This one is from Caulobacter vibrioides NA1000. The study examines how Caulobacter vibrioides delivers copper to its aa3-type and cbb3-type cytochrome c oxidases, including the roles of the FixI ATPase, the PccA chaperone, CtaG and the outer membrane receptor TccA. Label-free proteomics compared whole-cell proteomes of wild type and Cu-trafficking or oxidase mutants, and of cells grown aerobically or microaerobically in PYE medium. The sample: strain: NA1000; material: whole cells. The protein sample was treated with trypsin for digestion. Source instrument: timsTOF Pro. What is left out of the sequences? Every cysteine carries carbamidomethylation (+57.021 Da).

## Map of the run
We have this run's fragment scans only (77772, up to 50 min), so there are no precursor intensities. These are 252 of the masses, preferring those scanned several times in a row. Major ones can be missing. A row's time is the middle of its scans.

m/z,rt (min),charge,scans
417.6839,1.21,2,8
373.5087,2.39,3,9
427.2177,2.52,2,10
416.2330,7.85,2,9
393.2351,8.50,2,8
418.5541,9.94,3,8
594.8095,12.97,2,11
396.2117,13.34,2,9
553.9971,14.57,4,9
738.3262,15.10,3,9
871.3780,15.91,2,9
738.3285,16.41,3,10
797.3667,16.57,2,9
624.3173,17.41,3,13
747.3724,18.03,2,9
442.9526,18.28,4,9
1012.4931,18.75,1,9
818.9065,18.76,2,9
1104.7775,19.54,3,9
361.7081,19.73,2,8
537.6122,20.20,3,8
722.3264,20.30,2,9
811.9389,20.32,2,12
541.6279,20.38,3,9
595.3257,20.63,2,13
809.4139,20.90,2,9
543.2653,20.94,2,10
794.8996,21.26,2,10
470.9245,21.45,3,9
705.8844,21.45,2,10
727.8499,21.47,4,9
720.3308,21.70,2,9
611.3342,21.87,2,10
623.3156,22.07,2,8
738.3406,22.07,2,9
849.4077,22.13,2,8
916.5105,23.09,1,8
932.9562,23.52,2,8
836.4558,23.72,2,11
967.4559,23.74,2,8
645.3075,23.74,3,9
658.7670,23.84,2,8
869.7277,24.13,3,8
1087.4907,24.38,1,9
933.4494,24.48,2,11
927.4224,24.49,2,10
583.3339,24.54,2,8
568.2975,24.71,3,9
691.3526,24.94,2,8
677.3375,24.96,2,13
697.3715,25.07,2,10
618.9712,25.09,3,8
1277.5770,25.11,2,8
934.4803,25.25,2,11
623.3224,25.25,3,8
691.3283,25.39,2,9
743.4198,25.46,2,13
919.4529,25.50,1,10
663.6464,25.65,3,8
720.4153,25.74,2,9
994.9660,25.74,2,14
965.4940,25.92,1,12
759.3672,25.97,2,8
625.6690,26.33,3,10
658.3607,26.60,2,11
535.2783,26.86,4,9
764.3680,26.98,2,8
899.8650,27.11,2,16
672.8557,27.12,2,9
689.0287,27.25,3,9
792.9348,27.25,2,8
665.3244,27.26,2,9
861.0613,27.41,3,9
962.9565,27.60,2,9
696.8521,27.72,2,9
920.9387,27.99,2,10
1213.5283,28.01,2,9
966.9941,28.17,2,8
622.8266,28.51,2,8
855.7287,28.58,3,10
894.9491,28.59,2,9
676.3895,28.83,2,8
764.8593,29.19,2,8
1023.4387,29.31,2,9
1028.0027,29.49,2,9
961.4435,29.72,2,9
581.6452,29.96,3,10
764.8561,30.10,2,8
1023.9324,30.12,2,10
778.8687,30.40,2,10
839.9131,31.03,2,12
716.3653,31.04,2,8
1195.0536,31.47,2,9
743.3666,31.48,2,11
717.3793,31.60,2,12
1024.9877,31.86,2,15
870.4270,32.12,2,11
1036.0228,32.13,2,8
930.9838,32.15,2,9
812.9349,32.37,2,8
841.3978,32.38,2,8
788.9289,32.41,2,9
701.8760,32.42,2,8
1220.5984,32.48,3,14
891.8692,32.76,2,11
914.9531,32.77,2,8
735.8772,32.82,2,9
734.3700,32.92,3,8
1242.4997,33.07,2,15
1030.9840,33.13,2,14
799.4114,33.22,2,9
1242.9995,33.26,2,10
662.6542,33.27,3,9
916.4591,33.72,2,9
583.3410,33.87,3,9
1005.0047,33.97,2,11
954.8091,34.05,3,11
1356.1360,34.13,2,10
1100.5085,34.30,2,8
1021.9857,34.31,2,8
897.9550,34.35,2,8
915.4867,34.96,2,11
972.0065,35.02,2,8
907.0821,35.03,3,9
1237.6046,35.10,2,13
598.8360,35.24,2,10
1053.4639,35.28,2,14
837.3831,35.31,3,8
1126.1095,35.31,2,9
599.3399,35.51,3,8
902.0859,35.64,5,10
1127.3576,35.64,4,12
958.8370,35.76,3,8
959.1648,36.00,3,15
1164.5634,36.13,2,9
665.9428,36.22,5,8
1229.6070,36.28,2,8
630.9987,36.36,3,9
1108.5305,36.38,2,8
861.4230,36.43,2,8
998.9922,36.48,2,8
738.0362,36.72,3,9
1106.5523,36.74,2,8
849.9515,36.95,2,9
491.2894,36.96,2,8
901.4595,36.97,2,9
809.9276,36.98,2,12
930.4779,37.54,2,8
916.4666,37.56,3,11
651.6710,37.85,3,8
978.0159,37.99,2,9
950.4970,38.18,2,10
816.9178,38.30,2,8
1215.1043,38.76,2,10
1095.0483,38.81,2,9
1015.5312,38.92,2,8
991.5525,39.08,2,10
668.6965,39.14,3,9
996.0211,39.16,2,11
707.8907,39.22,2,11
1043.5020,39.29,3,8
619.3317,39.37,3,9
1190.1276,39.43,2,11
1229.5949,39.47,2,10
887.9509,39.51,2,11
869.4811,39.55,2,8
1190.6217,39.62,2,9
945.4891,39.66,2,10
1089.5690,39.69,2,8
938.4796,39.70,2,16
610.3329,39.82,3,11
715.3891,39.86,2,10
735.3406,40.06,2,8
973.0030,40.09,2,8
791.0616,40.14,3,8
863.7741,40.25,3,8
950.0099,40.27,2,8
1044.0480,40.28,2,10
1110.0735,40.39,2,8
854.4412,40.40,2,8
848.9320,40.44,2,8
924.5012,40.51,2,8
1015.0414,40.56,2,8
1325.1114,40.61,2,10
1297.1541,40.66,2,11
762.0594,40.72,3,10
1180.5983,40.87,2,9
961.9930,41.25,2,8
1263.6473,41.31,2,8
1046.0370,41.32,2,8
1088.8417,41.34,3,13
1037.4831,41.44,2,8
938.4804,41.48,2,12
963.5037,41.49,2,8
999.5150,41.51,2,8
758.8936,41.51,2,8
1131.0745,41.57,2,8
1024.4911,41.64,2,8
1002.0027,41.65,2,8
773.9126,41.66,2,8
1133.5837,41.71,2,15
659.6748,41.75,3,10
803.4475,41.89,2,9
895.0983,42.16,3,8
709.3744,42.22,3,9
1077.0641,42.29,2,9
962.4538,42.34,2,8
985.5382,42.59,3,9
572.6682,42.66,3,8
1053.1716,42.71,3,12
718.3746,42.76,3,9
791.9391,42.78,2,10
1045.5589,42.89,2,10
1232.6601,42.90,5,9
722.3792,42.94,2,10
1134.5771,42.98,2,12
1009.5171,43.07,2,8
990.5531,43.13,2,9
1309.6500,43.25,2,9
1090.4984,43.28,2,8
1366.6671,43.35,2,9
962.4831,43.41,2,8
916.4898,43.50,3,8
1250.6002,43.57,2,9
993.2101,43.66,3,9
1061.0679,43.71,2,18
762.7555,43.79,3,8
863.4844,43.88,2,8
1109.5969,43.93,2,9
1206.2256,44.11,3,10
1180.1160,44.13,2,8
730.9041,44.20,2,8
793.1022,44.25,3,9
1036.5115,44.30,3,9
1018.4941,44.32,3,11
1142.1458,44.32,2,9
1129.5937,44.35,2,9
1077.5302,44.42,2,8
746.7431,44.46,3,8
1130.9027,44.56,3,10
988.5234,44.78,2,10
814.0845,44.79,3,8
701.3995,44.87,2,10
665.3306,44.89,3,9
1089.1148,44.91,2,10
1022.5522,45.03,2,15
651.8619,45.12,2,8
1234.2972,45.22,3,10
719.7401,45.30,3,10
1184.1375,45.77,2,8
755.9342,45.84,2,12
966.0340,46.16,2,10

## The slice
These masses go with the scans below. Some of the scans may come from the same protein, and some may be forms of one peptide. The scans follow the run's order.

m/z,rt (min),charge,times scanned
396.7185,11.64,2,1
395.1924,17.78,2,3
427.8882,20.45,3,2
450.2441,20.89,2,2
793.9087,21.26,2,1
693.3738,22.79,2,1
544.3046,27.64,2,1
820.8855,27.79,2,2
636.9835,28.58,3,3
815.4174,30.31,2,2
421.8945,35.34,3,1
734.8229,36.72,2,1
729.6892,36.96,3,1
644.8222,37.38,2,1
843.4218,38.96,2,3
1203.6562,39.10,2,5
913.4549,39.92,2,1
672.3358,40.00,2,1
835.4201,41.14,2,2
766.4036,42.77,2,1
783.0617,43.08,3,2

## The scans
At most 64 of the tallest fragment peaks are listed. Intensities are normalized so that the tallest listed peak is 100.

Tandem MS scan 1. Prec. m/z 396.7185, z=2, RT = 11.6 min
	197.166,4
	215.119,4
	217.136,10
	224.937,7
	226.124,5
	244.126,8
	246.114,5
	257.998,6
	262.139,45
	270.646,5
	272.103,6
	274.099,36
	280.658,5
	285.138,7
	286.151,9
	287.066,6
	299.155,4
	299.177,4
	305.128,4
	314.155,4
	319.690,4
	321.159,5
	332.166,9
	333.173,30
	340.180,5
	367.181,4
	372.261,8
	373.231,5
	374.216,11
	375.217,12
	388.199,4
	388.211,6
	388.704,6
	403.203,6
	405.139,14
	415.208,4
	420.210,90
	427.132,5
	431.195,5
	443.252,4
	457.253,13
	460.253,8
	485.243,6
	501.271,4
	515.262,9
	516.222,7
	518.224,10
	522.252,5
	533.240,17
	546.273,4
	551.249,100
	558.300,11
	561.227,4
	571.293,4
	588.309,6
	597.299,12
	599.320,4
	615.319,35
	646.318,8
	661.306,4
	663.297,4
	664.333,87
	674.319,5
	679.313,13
Suggested sequence: KLMSADK [firm]
Assigned peaks:
y(2)-H2O 244.126
y(2) 262.139
int(LMS-H2O) 314.155
int(LMS) 332.166
y(3) 333.173
b(3) 373.231
precursor-NH3(2+) 388.199
int(LMSA) 403.203
y(4) 420.210
b(4) 460.253
y(5)-H2O 533.240
y(5) 551.249
b(6) 646.318
y(6) 664.333

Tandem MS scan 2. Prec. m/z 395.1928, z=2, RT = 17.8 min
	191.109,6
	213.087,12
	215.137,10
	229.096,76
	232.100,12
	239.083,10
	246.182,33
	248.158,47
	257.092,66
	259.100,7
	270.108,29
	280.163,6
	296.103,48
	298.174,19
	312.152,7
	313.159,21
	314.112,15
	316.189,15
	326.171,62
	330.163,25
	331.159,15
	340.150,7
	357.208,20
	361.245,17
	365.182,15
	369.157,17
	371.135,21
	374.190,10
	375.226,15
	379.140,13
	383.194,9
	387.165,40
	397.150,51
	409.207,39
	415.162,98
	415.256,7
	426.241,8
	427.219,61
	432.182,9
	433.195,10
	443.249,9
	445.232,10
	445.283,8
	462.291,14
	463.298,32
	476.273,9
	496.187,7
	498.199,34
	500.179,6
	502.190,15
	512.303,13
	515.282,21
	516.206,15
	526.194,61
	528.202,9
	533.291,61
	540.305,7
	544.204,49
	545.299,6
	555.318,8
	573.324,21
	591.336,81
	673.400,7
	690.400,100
Suggested sequence: M(ox)GAHMVK [tentative] / MGAHM(ox)VK [speculative]
Localization is not certain.
Assigned peaks (best match):
y(2) 246.182
y(6)-NH3(2+) 313.159
a(5) 516.206
b(5)-H2O 526.194
b(5) 544.204
Further peaks fit a co-eluting peptide: PVETLTK, charge 2, m/z 394.23; its peaks: b(3) 326.171, y(3) 361.245, b(4) 427.219, y(4) 462.291, b(5) 540.305, y(5) 591.336, y(6) 690.400

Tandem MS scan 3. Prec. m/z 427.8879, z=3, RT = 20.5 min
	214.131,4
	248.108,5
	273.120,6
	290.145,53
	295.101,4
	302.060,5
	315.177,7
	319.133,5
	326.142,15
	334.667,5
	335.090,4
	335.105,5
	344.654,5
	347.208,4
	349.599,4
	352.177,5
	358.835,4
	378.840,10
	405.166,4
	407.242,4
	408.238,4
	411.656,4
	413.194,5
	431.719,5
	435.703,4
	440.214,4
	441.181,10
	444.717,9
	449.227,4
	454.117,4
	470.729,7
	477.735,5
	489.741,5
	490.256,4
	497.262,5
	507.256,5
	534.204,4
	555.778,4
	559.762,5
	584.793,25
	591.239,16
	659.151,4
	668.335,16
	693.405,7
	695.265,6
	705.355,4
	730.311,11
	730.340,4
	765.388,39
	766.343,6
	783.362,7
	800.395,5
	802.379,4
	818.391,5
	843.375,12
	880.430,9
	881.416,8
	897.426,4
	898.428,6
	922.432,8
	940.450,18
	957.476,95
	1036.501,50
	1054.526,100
Suggested sequence: LNPPLRGEDDR [firm]
Assigned peaks:
int(RG) 214.131
y(2)-NH3 273.120
y(2) 290.145
y(3) 405.166
y(8)-NH3(2+) 470.729
y(10)(2+) 584.793
y(5) 591.239
int(PLRGED) 668.335
y(6)-NH3 730.311
y(8)-NH3 940.450
y(8) 957.476
y(9)-H2O 1036.501
y(9) 1054.526

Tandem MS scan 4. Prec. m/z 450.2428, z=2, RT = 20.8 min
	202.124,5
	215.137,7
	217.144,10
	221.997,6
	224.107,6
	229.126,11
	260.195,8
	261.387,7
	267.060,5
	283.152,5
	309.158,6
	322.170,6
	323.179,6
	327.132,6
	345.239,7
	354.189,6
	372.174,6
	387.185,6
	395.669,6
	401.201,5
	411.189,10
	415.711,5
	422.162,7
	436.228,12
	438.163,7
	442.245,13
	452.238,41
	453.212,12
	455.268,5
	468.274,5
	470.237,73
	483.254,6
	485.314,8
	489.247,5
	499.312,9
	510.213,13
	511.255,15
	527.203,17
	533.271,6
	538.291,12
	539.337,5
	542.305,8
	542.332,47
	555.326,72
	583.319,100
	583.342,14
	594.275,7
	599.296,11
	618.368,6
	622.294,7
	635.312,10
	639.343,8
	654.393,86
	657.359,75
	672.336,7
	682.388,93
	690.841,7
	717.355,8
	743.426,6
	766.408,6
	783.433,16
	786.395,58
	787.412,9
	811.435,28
Suggested sequence: IEDGPGALK [firm]
Assigned peaks:
a(2) 215.137
y(2) 260.195
int(DGPG) 327.132
y(5)-NH3 468.274
y(5) 485.314
y(6) 542.332
b(7)-H2O 622.294
y(7)-H2O 639.343
y(7) 657.359
y(8) 786.395

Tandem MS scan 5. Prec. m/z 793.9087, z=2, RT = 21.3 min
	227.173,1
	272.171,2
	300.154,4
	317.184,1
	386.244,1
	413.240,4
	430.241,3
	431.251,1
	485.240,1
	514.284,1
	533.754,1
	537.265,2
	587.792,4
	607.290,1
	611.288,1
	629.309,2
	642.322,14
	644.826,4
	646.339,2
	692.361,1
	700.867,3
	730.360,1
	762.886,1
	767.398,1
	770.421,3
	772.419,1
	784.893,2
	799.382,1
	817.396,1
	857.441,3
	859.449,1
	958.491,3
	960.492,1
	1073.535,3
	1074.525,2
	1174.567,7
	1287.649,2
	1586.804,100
Suggested sequence: GEIITDTSKPDGTPR [firm]
Assigned peaks:
y(2) 272.171
b(3) 300.154
int(TSK) 317.184
b(4) 413.240
y(4) 430.241
b(5) 514.284
y(10)(2+) 537.265
y(11)(2+) 587.792
b(6) 629.309
y(6) 642.322
y(13)-NH3(2+) 692.361
y(13)(2+) 700.867
b(7) 730.360
y(7) 770.421
precursor-H2O(2+) 784.893
b(8)-H2O 799.382
b(8) 817.396
y(8) 857.441
y(9) 958.491
y(10) 1073.535
y(11) 1174.567
y(12) 1287.649
precursor 1586.804

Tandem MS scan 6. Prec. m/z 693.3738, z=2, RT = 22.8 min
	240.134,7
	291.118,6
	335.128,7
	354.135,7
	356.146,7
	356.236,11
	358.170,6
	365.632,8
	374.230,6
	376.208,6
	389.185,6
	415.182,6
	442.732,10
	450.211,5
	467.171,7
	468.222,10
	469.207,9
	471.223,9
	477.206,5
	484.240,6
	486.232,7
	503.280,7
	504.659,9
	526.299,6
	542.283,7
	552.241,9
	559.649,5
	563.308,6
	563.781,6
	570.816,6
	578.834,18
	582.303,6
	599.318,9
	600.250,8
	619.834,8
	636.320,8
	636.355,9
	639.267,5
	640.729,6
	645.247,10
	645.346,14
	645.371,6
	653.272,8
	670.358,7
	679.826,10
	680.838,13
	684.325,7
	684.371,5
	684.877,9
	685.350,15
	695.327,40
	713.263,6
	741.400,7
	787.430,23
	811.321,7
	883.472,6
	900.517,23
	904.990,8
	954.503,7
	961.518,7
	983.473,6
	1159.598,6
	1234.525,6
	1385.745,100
Suggested sequence: NDKQLAAAAAVADK [firm]
Assigned peaks:
b(3) 358.170
b(4)-H2O 468.222
b(4)-NH3 469.207
b(4) 486.232
y(5) 503.280
y(12)(2+) 578.834
b(5) 599.318
y(13)(2+) 636.355
y(7) 645.346
b(6) 670.358
precursor-H2O(2+) 684.371
b(7) 741.400
y(9) 787.430
b(9) 883.472
y(10) 900.517
b(10) 954.503
precursor 1385.745

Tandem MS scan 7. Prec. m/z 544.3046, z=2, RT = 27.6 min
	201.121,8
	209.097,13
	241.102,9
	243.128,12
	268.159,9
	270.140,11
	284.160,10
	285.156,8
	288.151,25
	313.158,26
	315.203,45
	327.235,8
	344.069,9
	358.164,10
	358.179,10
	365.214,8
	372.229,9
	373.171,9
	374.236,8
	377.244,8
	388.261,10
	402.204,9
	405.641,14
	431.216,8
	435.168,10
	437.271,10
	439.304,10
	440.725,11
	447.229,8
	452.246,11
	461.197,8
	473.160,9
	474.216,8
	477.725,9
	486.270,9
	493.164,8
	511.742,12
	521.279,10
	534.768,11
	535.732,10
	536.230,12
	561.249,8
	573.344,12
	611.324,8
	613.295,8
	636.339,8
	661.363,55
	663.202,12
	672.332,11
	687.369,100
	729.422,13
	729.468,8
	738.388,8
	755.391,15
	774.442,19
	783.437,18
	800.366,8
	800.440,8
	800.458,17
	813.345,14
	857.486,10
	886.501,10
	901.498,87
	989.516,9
Suggested sequence: SVTLDGVTPAK [good]
Assigned peaks:
y(2)-NH3 201.121
b(3)-H2O 270.140
b(3) 288.151
y(3) 315.203
int(DGVT) 373.171
y(7) 687.369
b(8)-H2O 755.391
y(8)-NH3 783.437
y(8) 800.458
y(9) 901.498

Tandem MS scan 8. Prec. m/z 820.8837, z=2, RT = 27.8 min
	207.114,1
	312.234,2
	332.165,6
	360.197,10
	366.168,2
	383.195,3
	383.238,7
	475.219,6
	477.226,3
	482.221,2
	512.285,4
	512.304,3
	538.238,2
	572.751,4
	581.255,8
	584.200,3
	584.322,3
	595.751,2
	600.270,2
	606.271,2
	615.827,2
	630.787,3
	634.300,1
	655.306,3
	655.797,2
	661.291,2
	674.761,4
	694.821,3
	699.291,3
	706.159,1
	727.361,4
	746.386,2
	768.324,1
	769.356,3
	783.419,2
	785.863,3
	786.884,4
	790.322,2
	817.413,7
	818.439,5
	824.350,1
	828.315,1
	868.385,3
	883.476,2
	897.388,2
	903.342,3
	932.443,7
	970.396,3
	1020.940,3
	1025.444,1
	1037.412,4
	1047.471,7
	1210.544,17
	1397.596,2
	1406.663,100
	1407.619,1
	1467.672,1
Suggested sequence: AYPVYDDAYAEHVK [firm]
Assigned peaks:
a(2) 207.114
b(3) 332.165
y(3) 383.238
int(PVYD) 475.219
y(4) 512.285
y(11)(2+) 655.306
y(12)-H2O(2+) 694.821
y(6) 746.386
y(7) 817.413
b(7) 824.350
y(8) 932.443
y(9) 1047.471
y(10) 1210.544
y(12) 1406.663

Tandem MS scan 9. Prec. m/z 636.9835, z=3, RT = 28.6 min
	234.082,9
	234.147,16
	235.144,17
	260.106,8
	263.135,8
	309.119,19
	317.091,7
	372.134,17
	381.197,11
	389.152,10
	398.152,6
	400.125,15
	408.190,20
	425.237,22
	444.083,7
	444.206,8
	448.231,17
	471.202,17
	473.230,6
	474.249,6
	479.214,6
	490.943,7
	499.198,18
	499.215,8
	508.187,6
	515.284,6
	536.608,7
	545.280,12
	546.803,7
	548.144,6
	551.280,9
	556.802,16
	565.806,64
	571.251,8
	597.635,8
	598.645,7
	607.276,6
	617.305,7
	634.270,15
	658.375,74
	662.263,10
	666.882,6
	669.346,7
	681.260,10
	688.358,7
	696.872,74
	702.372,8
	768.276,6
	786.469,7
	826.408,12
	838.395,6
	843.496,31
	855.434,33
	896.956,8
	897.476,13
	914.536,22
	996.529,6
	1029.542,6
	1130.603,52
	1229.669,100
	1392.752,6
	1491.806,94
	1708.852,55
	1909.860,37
Suggested sequence: EAGCVYVTDAGKPIVDSK [firm]
Assigned peaks:
y(2) 234.147
int(CV) 260.106
b(4)-H2O 400.125
int(PIVD) 425.237
int(YVTD) 479.214
b(5)-H2O 499.198
y(10)(2+) 515.284
y(15)(3+) 551.280
y(11)-H2O(2+) 556.802
y(11)(2+) 565.806
y(6) 658.375
b(6)-H2O 662.263
y(13)-NH3(2+) 688.358
y(13)(2+) 696.872
y(7) 786.469
y(15)(2+) 826.408
b(16)(2+) 838.395
y(8) 843.496
y(9) 914.536
y(10) 1029.542
y(11) 1130.603
y(12) 1229.669
y(13) 1392.752
y(14) 1491.806
y(16) 1708.852

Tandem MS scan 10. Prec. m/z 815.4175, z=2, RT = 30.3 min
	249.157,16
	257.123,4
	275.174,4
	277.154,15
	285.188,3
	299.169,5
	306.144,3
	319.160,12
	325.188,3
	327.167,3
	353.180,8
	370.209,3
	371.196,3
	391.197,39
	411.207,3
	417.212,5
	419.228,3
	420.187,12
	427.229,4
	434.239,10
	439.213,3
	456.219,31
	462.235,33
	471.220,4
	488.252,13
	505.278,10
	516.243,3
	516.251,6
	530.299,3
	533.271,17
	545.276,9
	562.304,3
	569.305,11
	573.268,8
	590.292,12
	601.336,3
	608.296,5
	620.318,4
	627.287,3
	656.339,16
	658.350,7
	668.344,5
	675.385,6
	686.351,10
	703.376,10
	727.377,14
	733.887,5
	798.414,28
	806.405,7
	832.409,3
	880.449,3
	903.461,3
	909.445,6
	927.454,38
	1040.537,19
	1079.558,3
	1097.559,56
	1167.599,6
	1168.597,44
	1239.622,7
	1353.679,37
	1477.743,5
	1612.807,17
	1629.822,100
Suggested sequence: YLNAAGIEAASIHGDK [firm]
Assigned peaks:
a(2) 249.157
int(NAA) 257.123
b(2) 277.154
y(3) 319.160
int(LNAA) 370.209
int(AGIE) 371.196
b(3) 391.197
a(4) 434.239
y(4) 456.219
b(4) 462.235
a(5) 505.278
b(5)-NH3 516.243
b(5) 533.271
y(5) 569.305
b(6)-NH3 573.268
b(6) 590.292
y(13)(2+) 620.318
y(6) 656.339
y(14)-H2O(2+) 668.344
a(7) 675.385
b(7)-NH3 686.351
b(7) 703.376
y(7) 727.377
y(15)(2+) 733.887
y(8) 798.414
precursor-H2O(2+) 806.405
b(8) 832.409
b(9) 903.461
y(9)-H2O 909.445
y(9) 927.454
y(10) 1040.537
y(11)-H2O 1079.558
y(11) 1097.559
y(12) 1168.597
y(13) 1239.622
y(14) 1353.679
precursor 1629.822

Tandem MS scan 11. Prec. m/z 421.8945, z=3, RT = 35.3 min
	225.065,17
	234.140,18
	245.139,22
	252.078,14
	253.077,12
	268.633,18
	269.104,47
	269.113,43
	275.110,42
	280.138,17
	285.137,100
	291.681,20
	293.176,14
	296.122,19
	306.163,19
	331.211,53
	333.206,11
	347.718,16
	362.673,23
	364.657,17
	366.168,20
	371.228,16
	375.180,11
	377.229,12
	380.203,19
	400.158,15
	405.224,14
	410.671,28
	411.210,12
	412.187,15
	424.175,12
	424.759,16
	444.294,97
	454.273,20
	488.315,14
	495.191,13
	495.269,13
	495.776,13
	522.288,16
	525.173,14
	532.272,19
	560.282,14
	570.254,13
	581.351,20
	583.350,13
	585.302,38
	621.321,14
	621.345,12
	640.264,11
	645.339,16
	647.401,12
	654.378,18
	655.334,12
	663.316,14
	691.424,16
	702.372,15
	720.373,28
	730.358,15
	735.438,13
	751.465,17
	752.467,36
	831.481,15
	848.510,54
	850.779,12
Suggested sequence: MHFPGLHLVGR [good]
Assigned peaks:
b(2) 269.104
y(3) 331.211
y(6)(2+) 347.718
int(PGLH) 405.224
y(8)(2+) 424.759
y(4) 444.294
b(5) 570.254
y(5) 581.351
y(7) 751.465
y(8)-NH3 831.481
y(8) 848.510

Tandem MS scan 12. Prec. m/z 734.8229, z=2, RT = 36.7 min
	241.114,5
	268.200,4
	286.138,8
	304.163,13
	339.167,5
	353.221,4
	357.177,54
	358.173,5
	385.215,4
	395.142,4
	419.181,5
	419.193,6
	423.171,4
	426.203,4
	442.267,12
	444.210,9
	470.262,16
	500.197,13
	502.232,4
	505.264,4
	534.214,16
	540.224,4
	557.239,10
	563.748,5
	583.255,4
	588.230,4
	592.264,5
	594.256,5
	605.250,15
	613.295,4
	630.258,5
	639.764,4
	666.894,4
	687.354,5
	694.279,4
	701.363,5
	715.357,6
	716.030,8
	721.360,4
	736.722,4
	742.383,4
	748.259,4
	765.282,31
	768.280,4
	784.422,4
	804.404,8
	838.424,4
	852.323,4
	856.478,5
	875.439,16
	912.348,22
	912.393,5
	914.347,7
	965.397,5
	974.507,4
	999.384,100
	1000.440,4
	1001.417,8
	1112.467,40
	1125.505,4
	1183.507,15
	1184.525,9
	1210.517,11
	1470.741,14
Suggested sequence: DGIAISFCADDER [firm]
Assigned peaks:
b(3) 286.138
y(2) 304.163
b(4)-H2O 339.167
b(4) 357.177
y(3) 419.193
a(5) 442.267
b(5) 470.262
y(8)(2+) 500.197
y(4) 534.214
y(10)-H2O(2+) 583.255
y(5)-NH3 588.230
y(10)(2+) 592.264
y(5) 605.250
y(6)-NH3 748.259
y(6) 765.282
y(7) 912.348
y(8) 999.384
y(9) 1112.467
y(10) 1183.507

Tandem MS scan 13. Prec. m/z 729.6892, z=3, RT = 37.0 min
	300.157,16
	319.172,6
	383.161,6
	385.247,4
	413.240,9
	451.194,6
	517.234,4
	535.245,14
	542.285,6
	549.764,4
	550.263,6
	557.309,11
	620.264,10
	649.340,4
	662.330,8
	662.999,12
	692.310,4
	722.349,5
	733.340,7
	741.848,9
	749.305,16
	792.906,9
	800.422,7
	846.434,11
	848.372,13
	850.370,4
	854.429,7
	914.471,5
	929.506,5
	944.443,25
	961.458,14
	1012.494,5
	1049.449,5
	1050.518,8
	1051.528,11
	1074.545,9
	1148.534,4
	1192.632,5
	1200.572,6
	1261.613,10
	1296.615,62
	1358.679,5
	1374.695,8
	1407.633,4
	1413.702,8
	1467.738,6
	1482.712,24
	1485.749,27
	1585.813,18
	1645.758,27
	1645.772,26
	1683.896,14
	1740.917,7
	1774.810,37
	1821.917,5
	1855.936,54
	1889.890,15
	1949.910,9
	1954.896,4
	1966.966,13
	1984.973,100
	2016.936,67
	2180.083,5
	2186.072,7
Suggested sequence: AVEIEYWPTHDPTLTDGSR [good]
Assigned peaks:
b(3) 300.157
y(3) 319.172
a(4) 385.247
b(4) 413.240
int(PTHD) 451.194
y(5)-H2O 517.234
y(5) 535.245
b(5) 542.285
y(10)(2+) 549.764
y(13)-NH3(2+) 733.340
y(13)(2+) 741.848
y(8) 846.434
y(16)(2+) 944.443
y(9) 961.458
y(12) 1296.615
y(13) 1482.712
y(14) 1645.758
y(15) 1774.810
y(17) 2016.936

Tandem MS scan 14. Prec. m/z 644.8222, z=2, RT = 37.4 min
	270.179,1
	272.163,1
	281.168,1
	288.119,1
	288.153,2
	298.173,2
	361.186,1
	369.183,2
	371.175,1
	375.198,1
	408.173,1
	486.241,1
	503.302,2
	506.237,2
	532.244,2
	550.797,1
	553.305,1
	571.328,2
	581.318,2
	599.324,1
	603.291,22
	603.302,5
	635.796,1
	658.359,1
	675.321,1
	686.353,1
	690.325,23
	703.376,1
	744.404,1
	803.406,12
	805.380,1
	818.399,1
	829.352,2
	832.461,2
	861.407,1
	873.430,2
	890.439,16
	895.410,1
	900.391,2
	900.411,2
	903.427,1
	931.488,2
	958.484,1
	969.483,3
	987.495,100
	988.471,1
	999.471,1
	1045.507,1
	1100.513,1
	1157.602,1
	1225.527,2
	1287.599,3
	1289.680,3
Suggested sequence: MGLPSISPMAER [firm]
Assigned peaks:
int(SIS) 288.153
y(3) 375.198
b(5) 486.241
y(4) 506.237
y(10)(2+) 550.797
a(6) 571.328
b(6)-H2O 581.318
b(6) 599.324
y(5) 603.291
a(7) 658.359
b(7) 686.353
y(6) 690.325
y(7) 803.406
y(8) 890.439
y(9)-H2O 969.483
y(9) 987.495
y(11) 1157.602

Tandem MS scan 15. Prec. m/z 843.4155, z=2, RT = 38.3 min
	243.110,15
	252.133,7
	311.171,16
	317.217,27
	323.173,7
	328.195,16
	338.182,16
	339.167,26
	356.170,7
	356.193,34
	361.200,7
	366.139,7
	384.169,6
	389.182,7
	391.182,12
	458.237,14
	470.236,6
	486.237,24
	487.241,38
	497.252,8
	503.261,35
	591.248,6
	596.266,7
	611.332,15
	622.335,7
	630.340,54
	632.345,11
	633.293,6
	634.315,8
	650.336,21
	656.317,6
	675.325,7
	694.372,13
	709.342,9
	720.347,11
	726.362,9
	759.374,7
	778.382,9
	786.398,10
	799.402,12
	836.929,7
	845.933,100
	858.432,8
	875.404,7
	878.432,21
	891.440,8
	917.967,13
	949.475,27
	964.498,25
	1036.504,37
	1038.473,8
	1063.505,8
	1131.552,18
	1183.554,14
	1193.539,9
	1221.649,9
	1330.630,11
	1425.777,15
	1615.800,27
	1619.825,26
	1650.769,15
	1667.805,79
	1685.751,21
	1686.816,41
Suggested sequence: QNLFFSATM(ox)PSEIGK [firm]
Assigned peaks:
b(2) 243.110
y(3) 317.217
a(3) 328.195
b(3)-H2O 338.182
b(3)-NH3 339.167
b(3) 356.193
b(4)-NH3 486.237
b(4) 503.261
a(5) 622.335
y(6) 630.340
b(5)-NH3 633.293
b(5) 650.336
b(6)-NH3 720.347
y(7)-H2O 759.374
y(8) 878.432
b(8)-H2O 891.440
y(9) 949.475
y(10) 1036.504
b(9)-H2O 1038.473
y(11) 1183.554
y(12) 1330.630

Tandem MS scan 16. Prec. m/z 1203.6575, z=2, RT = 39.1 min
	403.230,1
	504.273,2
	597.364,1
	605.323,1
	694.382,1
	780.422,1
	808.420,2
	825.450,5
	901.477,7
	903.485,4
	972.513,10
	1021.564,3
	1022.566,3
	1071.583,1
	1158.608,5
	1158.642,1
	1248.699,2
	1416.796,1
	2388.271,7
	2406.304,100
Suggested sequence: LAGELLNNPVQVSVAPQATTVER [good]
Assigned peaks:
y(3) 403.230
y(4) 504.273
b(6) 597.364
y(5) 605.323
b(7)-NH3 694.382
b(8)-NH3 808.420
b(8) 825.450
y(8) 901.477
y(9) 972.513
b(10) 1021.564
b(10) 13C 1022.566
y(10) 1071.583
y(11) 1158.608
b(12) 1248.699
b(14)-H2O 1416.796
precursor 2406.304

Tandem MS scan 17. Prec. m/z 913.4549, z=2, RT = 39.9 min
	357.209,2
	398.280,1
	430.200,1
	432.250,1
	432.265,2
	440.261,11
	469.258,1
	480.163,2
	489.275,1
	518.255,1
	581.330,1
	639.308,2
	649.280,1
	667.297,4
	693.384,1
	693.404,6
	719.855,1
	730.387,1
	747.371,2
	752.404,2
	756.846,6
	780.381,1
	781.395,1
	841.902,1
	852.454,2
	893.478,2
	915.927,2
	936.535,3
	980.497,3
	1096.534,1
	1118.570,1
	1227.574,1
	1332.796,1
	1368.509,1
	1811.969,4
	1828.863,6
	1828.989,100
Suggested sequence: GVTVLEMDETYVGGISR [good]
Assigned peaks:
b(4) 357.209
y(4) 432.250
y(5) 489.275
b(6)-H2O 581.330
b(7) 730.387
y(8) 852.454
y(10) 1096.534
y(11) 1227.574

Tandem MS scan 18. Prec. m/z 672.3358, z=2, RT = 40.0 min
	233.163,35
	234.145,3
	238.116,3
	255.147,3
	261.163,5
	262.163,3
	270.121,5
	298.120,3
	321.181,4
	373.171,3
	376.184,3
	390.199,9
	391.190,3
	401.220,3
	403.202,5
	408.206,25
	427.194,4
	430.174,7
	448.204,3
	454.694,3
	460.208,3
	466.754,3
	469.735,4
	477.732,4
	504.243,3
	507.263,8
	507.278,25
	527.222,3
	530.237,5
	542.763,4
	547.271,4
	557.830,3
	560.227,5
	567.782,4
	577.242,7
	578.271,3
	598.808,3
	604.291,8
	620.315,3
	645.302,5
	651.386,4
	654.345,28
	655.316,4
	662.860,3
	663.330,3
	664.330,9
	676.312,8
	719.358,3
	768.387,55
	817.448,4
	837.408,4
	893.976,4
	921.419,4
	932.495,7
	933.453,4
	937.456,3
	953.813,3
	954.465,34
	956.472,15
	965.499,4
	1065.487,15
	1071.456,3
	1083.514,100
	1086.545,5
Suggested sequence: FIEWNFVSSSK [firm]
Assigned peaks:
a(2) 233.163
y(2) 234.145
b(2) 261.163
y(3) 321.181
y(7)-NH3(2+) 376.184
b(3) 390.199
y(4) 408.206
int(EWN) 430.174
y(8)(2+) 477.732
y(5) 507.278
int(WNFV) 547.271
int(EWNF) 577.242
y(10)(2+) 598.808
y(6) 654.345
precursor-H2O(2+) 663.330
y(7) 768.387
b(6) 837.408
y(8)-NH3 937.456
y(8) 954.465
y(9)-H2O 1065.487
y(9) 1083.514

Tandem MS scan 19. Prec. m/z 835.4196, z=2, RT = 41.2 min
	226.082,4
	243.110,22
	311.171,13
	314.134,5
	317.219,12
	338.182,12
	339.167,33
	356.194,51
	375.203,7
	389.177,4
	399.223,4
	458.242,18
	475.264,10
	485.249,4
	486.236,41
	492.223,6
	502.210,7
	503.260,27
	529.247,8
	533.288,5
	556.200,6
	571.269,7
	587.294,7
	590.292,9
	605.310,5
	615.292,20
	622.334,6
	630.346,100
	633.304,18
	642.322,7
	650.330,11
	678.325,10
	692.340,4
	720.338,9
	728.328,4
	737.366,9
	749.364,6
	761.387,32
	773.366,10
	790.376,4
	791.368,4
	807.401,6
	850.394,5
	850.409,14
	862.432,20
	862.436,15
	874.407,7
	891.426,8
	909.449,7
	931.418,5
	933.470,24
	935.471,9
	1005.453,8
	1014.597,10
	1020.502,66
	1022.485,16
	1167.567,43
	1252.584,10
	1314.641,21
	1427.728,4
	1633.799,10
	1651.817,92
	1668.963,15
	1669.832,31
Compared with scan 15, the neutral mass is about 15.99 Da lighter. Recurring here: scan 15's b(2), b(3), b(4), b(5), y(3) and y(6). Shifted by that mass: that scan's y(8) to 862.432, y(9) to 933.470, y(10) to 1020.502, y(11) to 1167.567, y(12) to 1314.641.
Suggested sequence: QNLFFSATMPSEIGK [firm]
Assigned peaks:
b(2)-NH3 226.082
b(2) 243.110
int(PSE) 314.134
y(3) 317.219
b(3)-H2O 338.182
b(3)-NH3 339.167
b(3) 356.194
int(NLF) 375.203
a(4) 475.264
b(4)-H2O 485.249
b(4)-NH3 486.236
b(4) 503.260
y(5) 533.288
a(5) 622.334
y(6) 630.346
b(5)-NH3 633.304
b(5) 650.330
b(6)-NH3 720.338
b(6) 737.366
y(7) 761.387
b(7)-NH3 791.368
y(8) 862.432
b(8)-H2O 891.426
b(8) 909.449
y(9) 933.470
y(10) 1020.502
b(9)-H2O 1022.485
y(11) 1167.567
y(12) 1314.641
y(13) 1427.728
precursor 1669.832

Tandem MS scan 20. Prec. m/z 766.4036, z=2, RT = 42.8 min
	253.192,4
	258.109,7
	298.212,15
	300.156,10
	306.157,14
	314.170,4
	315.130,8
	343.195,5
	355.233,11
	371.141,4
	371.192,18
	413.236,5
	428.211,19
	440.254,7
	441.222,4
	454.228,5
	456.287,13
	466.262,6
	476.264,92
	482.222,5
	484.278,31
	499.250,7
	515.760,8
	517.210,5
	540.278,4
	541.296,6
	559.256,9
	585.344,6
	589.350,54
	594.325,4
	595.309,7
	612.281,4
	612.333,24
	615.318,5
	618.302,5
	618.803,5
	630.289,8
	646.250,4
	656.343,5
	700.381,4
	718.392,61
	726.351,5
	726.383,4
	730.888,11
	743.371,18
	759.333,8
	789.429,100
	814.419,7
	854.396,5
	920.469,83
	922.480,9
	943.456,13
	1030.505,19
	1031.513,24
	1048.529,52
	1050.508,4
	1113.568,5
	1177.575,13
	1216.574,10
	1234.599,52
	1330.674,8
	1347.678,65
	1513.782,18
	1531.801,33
Suggested sequence: ALLGEQMAEIGLMR [firm]
Assigned peaks:
int(EQ) 258.109
b(3) 298.212
int(LGE) 300.156
y(2) 306.157
int(AEI) 314.170
int(GEQ) 315.130
b(4) 355.233
int(AEIG) 371.192
int(LGEQ) 428.211
b(5)-H2O 466.262
y(4) 476.264
b(5) 484.278
y(9)-H2O(2+) 515.760
y(5) 589.350
b(6)-H2O 594.325
b(6)-NH3 595.309
b(6) 612.333
y(6)-H2O 700.381
y(6) 718.392
b(7)-NH3 726.351
y(13)(2+) 730.888
b(7) 743.371
y(7) 789.429
b(8) 814.419
y(8) 920.469
b(9) 943.456
y(9)-H2O 1030.505
y(9)-NH3 1031.513
y(9) 1048.529
b(11) 1113.568
y(10) 1177.575
y(11)-H2O 1216.574
y(11) 1234.599
y(12) 1347.678
precursor 1531.801

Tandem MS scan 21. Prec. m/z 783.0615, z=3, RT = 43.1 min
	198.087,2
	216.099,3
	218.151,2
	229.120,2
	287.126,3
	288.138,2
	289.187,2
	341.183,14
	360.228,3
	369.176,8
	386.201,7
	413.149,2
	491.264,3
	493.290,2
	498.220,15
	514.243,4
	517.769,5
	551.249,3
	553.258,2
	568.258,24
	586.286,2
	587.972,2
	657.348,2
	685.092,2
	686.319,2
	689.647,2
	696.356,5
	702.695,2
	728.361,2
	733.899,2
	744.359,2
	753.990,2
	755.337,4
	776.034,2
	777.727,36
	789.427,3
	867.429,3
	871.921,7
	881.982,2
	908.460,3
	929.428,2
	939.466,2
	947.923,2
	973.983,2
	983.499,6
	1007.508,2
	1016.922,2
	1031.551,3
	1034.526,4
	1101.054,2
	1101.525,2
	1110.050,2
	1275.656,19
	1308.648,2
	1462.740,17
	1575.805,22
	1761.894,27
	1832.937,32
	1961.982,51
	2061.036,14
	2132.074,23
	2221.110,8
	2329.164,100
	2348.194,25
Suggested sequence: QSAVEAWIADNKPDAIFMAAAK [firm]
Assigned peaks:
b(2)-H2O 198.087
b(2) 216.099
y(2) 218.151
int(VE) 229.120
y(3) 289.187
int(KPD) 341.183
y(4) 360.228
b(4)-NH3 369.176
b(4) 386.201
y(5) 491.264
b(5)-NH3 498.220
y(10)(2+) 517.769
b(6) 586.286
y(13)(2+) 696.356
b(7)-NH3 755.337
b(8)-H2O 867.429
y(17)-NH3(2+) 908.460
b(9)-NH3 939.466
y(10) 1034.526
b(21)(2+) 1101.054
y(21)(2+) 1110.050
y(14) 1462.740
y(15) 1575.805
y(16) 1761.894
y(17) 1832.937
y(18) 1961.982
y(19) 2061.036
y(20) 2132.074

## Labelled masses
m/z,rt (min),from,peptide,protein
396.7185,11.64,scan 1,KLMSADK,fcl
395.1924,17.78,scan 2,M(ox)GAHMVK (only a guess),"Uncharacterized protein (A0A0H3C6F9), if the peptide is right"
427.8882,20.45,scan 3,LNPPLRGEDDR,Dihydroorotase (A0A0H3CAV9)
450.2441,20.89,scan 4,IEDGPGALK,ubiA
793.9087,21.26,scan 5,GEIITDTSKPDGTPR,fcl
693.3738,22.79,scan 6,NDKQLAAAAAVADK,DEAD-box ATP-dependent RNA helicase RhpA (A0A0H3C5T6)
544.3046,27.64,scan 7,SVTLDGVTPAK,Uncharacterized protein (A0A0H3C6F9)
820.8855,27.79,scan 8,AYPVYDDAYAEHVK,Protoporphyrinogen oxidase (A0A0H3C6L7)
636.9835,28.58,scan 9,EAGCVYVTDAGKPIVDSK,Dihydroorotase (A0A0H3CAV9)
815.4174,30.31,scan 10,YLNAAGIEAASIHGDK,DEAD-box ATP-dependent RNA helicase RhpA (A0A0H3C5T6)
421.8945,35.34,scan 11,MHFPGLHLVGR,Protoporphyrinogen oxidase (A0A0H3C6L7)
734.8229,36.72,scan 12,DGIAISFCADDER,DEAD-box ATP-dependent RNA helicase RhpA (A0A0H3C5T6)
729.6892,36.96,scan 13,AVEIEYWPTHDPTLTDGSR,Arsenate reductase (A0A0H3CC27)
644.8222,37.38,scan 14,MGLPSISPMAER,Dihydroorotase (A0A0H3CAV9)
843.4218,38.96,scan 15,QNLFFSATM(ox)PSEIGK,DEAD-box ATP-dependent RNA helicase RhpA (A0A0H3C5T6)
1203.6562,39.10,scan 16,LAGELLNNPVQVSVAPQATTVER,DEAD-box ATP-dependent RNA helicase RhpA (A0A0H3C5T6)
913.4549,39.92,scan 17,GVTVLEMDETYVGGISR,Protoporphyrinogen oxidase (A0A0H3C6L7)
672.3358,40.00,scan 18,FIEWNFVSSSK,CC_3178
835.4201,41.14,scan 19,QNLFFSATMPSEIGK,DEAD-box ATP-dependent RNA helicase RhpA (A0A0H3C5T6)
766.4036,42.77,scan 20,ALLGEQMAEIGLMR,Dihydroorotase (A0A0H3CAV9)
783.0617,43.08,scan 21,QSAVEAWIADNKPDAIFMAAAK,fcl

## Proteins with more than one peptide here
- Scans 1, 5 and 21: 3 peptides of GDP-L-fucose synthase (fcl, A0A0H3C5H3). These scans cover residues 59-80 and 274-295 of its 322 residues.
- Scans 3, 9, 14 and 20: 4 peptides of Dihydroorotase (CCNA_02526, A0A0H3CAV9). These scans cover residues 137-168, 208-219 and 285-295 of its 433 residues.
- Scans 6, 10, 12, 15, 16 and 19: 5 peptides of DEAD-box ATP-dependent RNA helicase RhpA (CCNA_00878, A0A0H3C5T6). These scans cover residues 182-219, 264-279, 342-354 and 375-388 of its 476 residues.
- Scans 8, 11 and 17: 3 peptides of Protoporphyrinogen oxidase (CCNA_01157, A0A0H3C6L7). These scans cover residues 29-45, 403-416 and 424-434 of its 499 residues.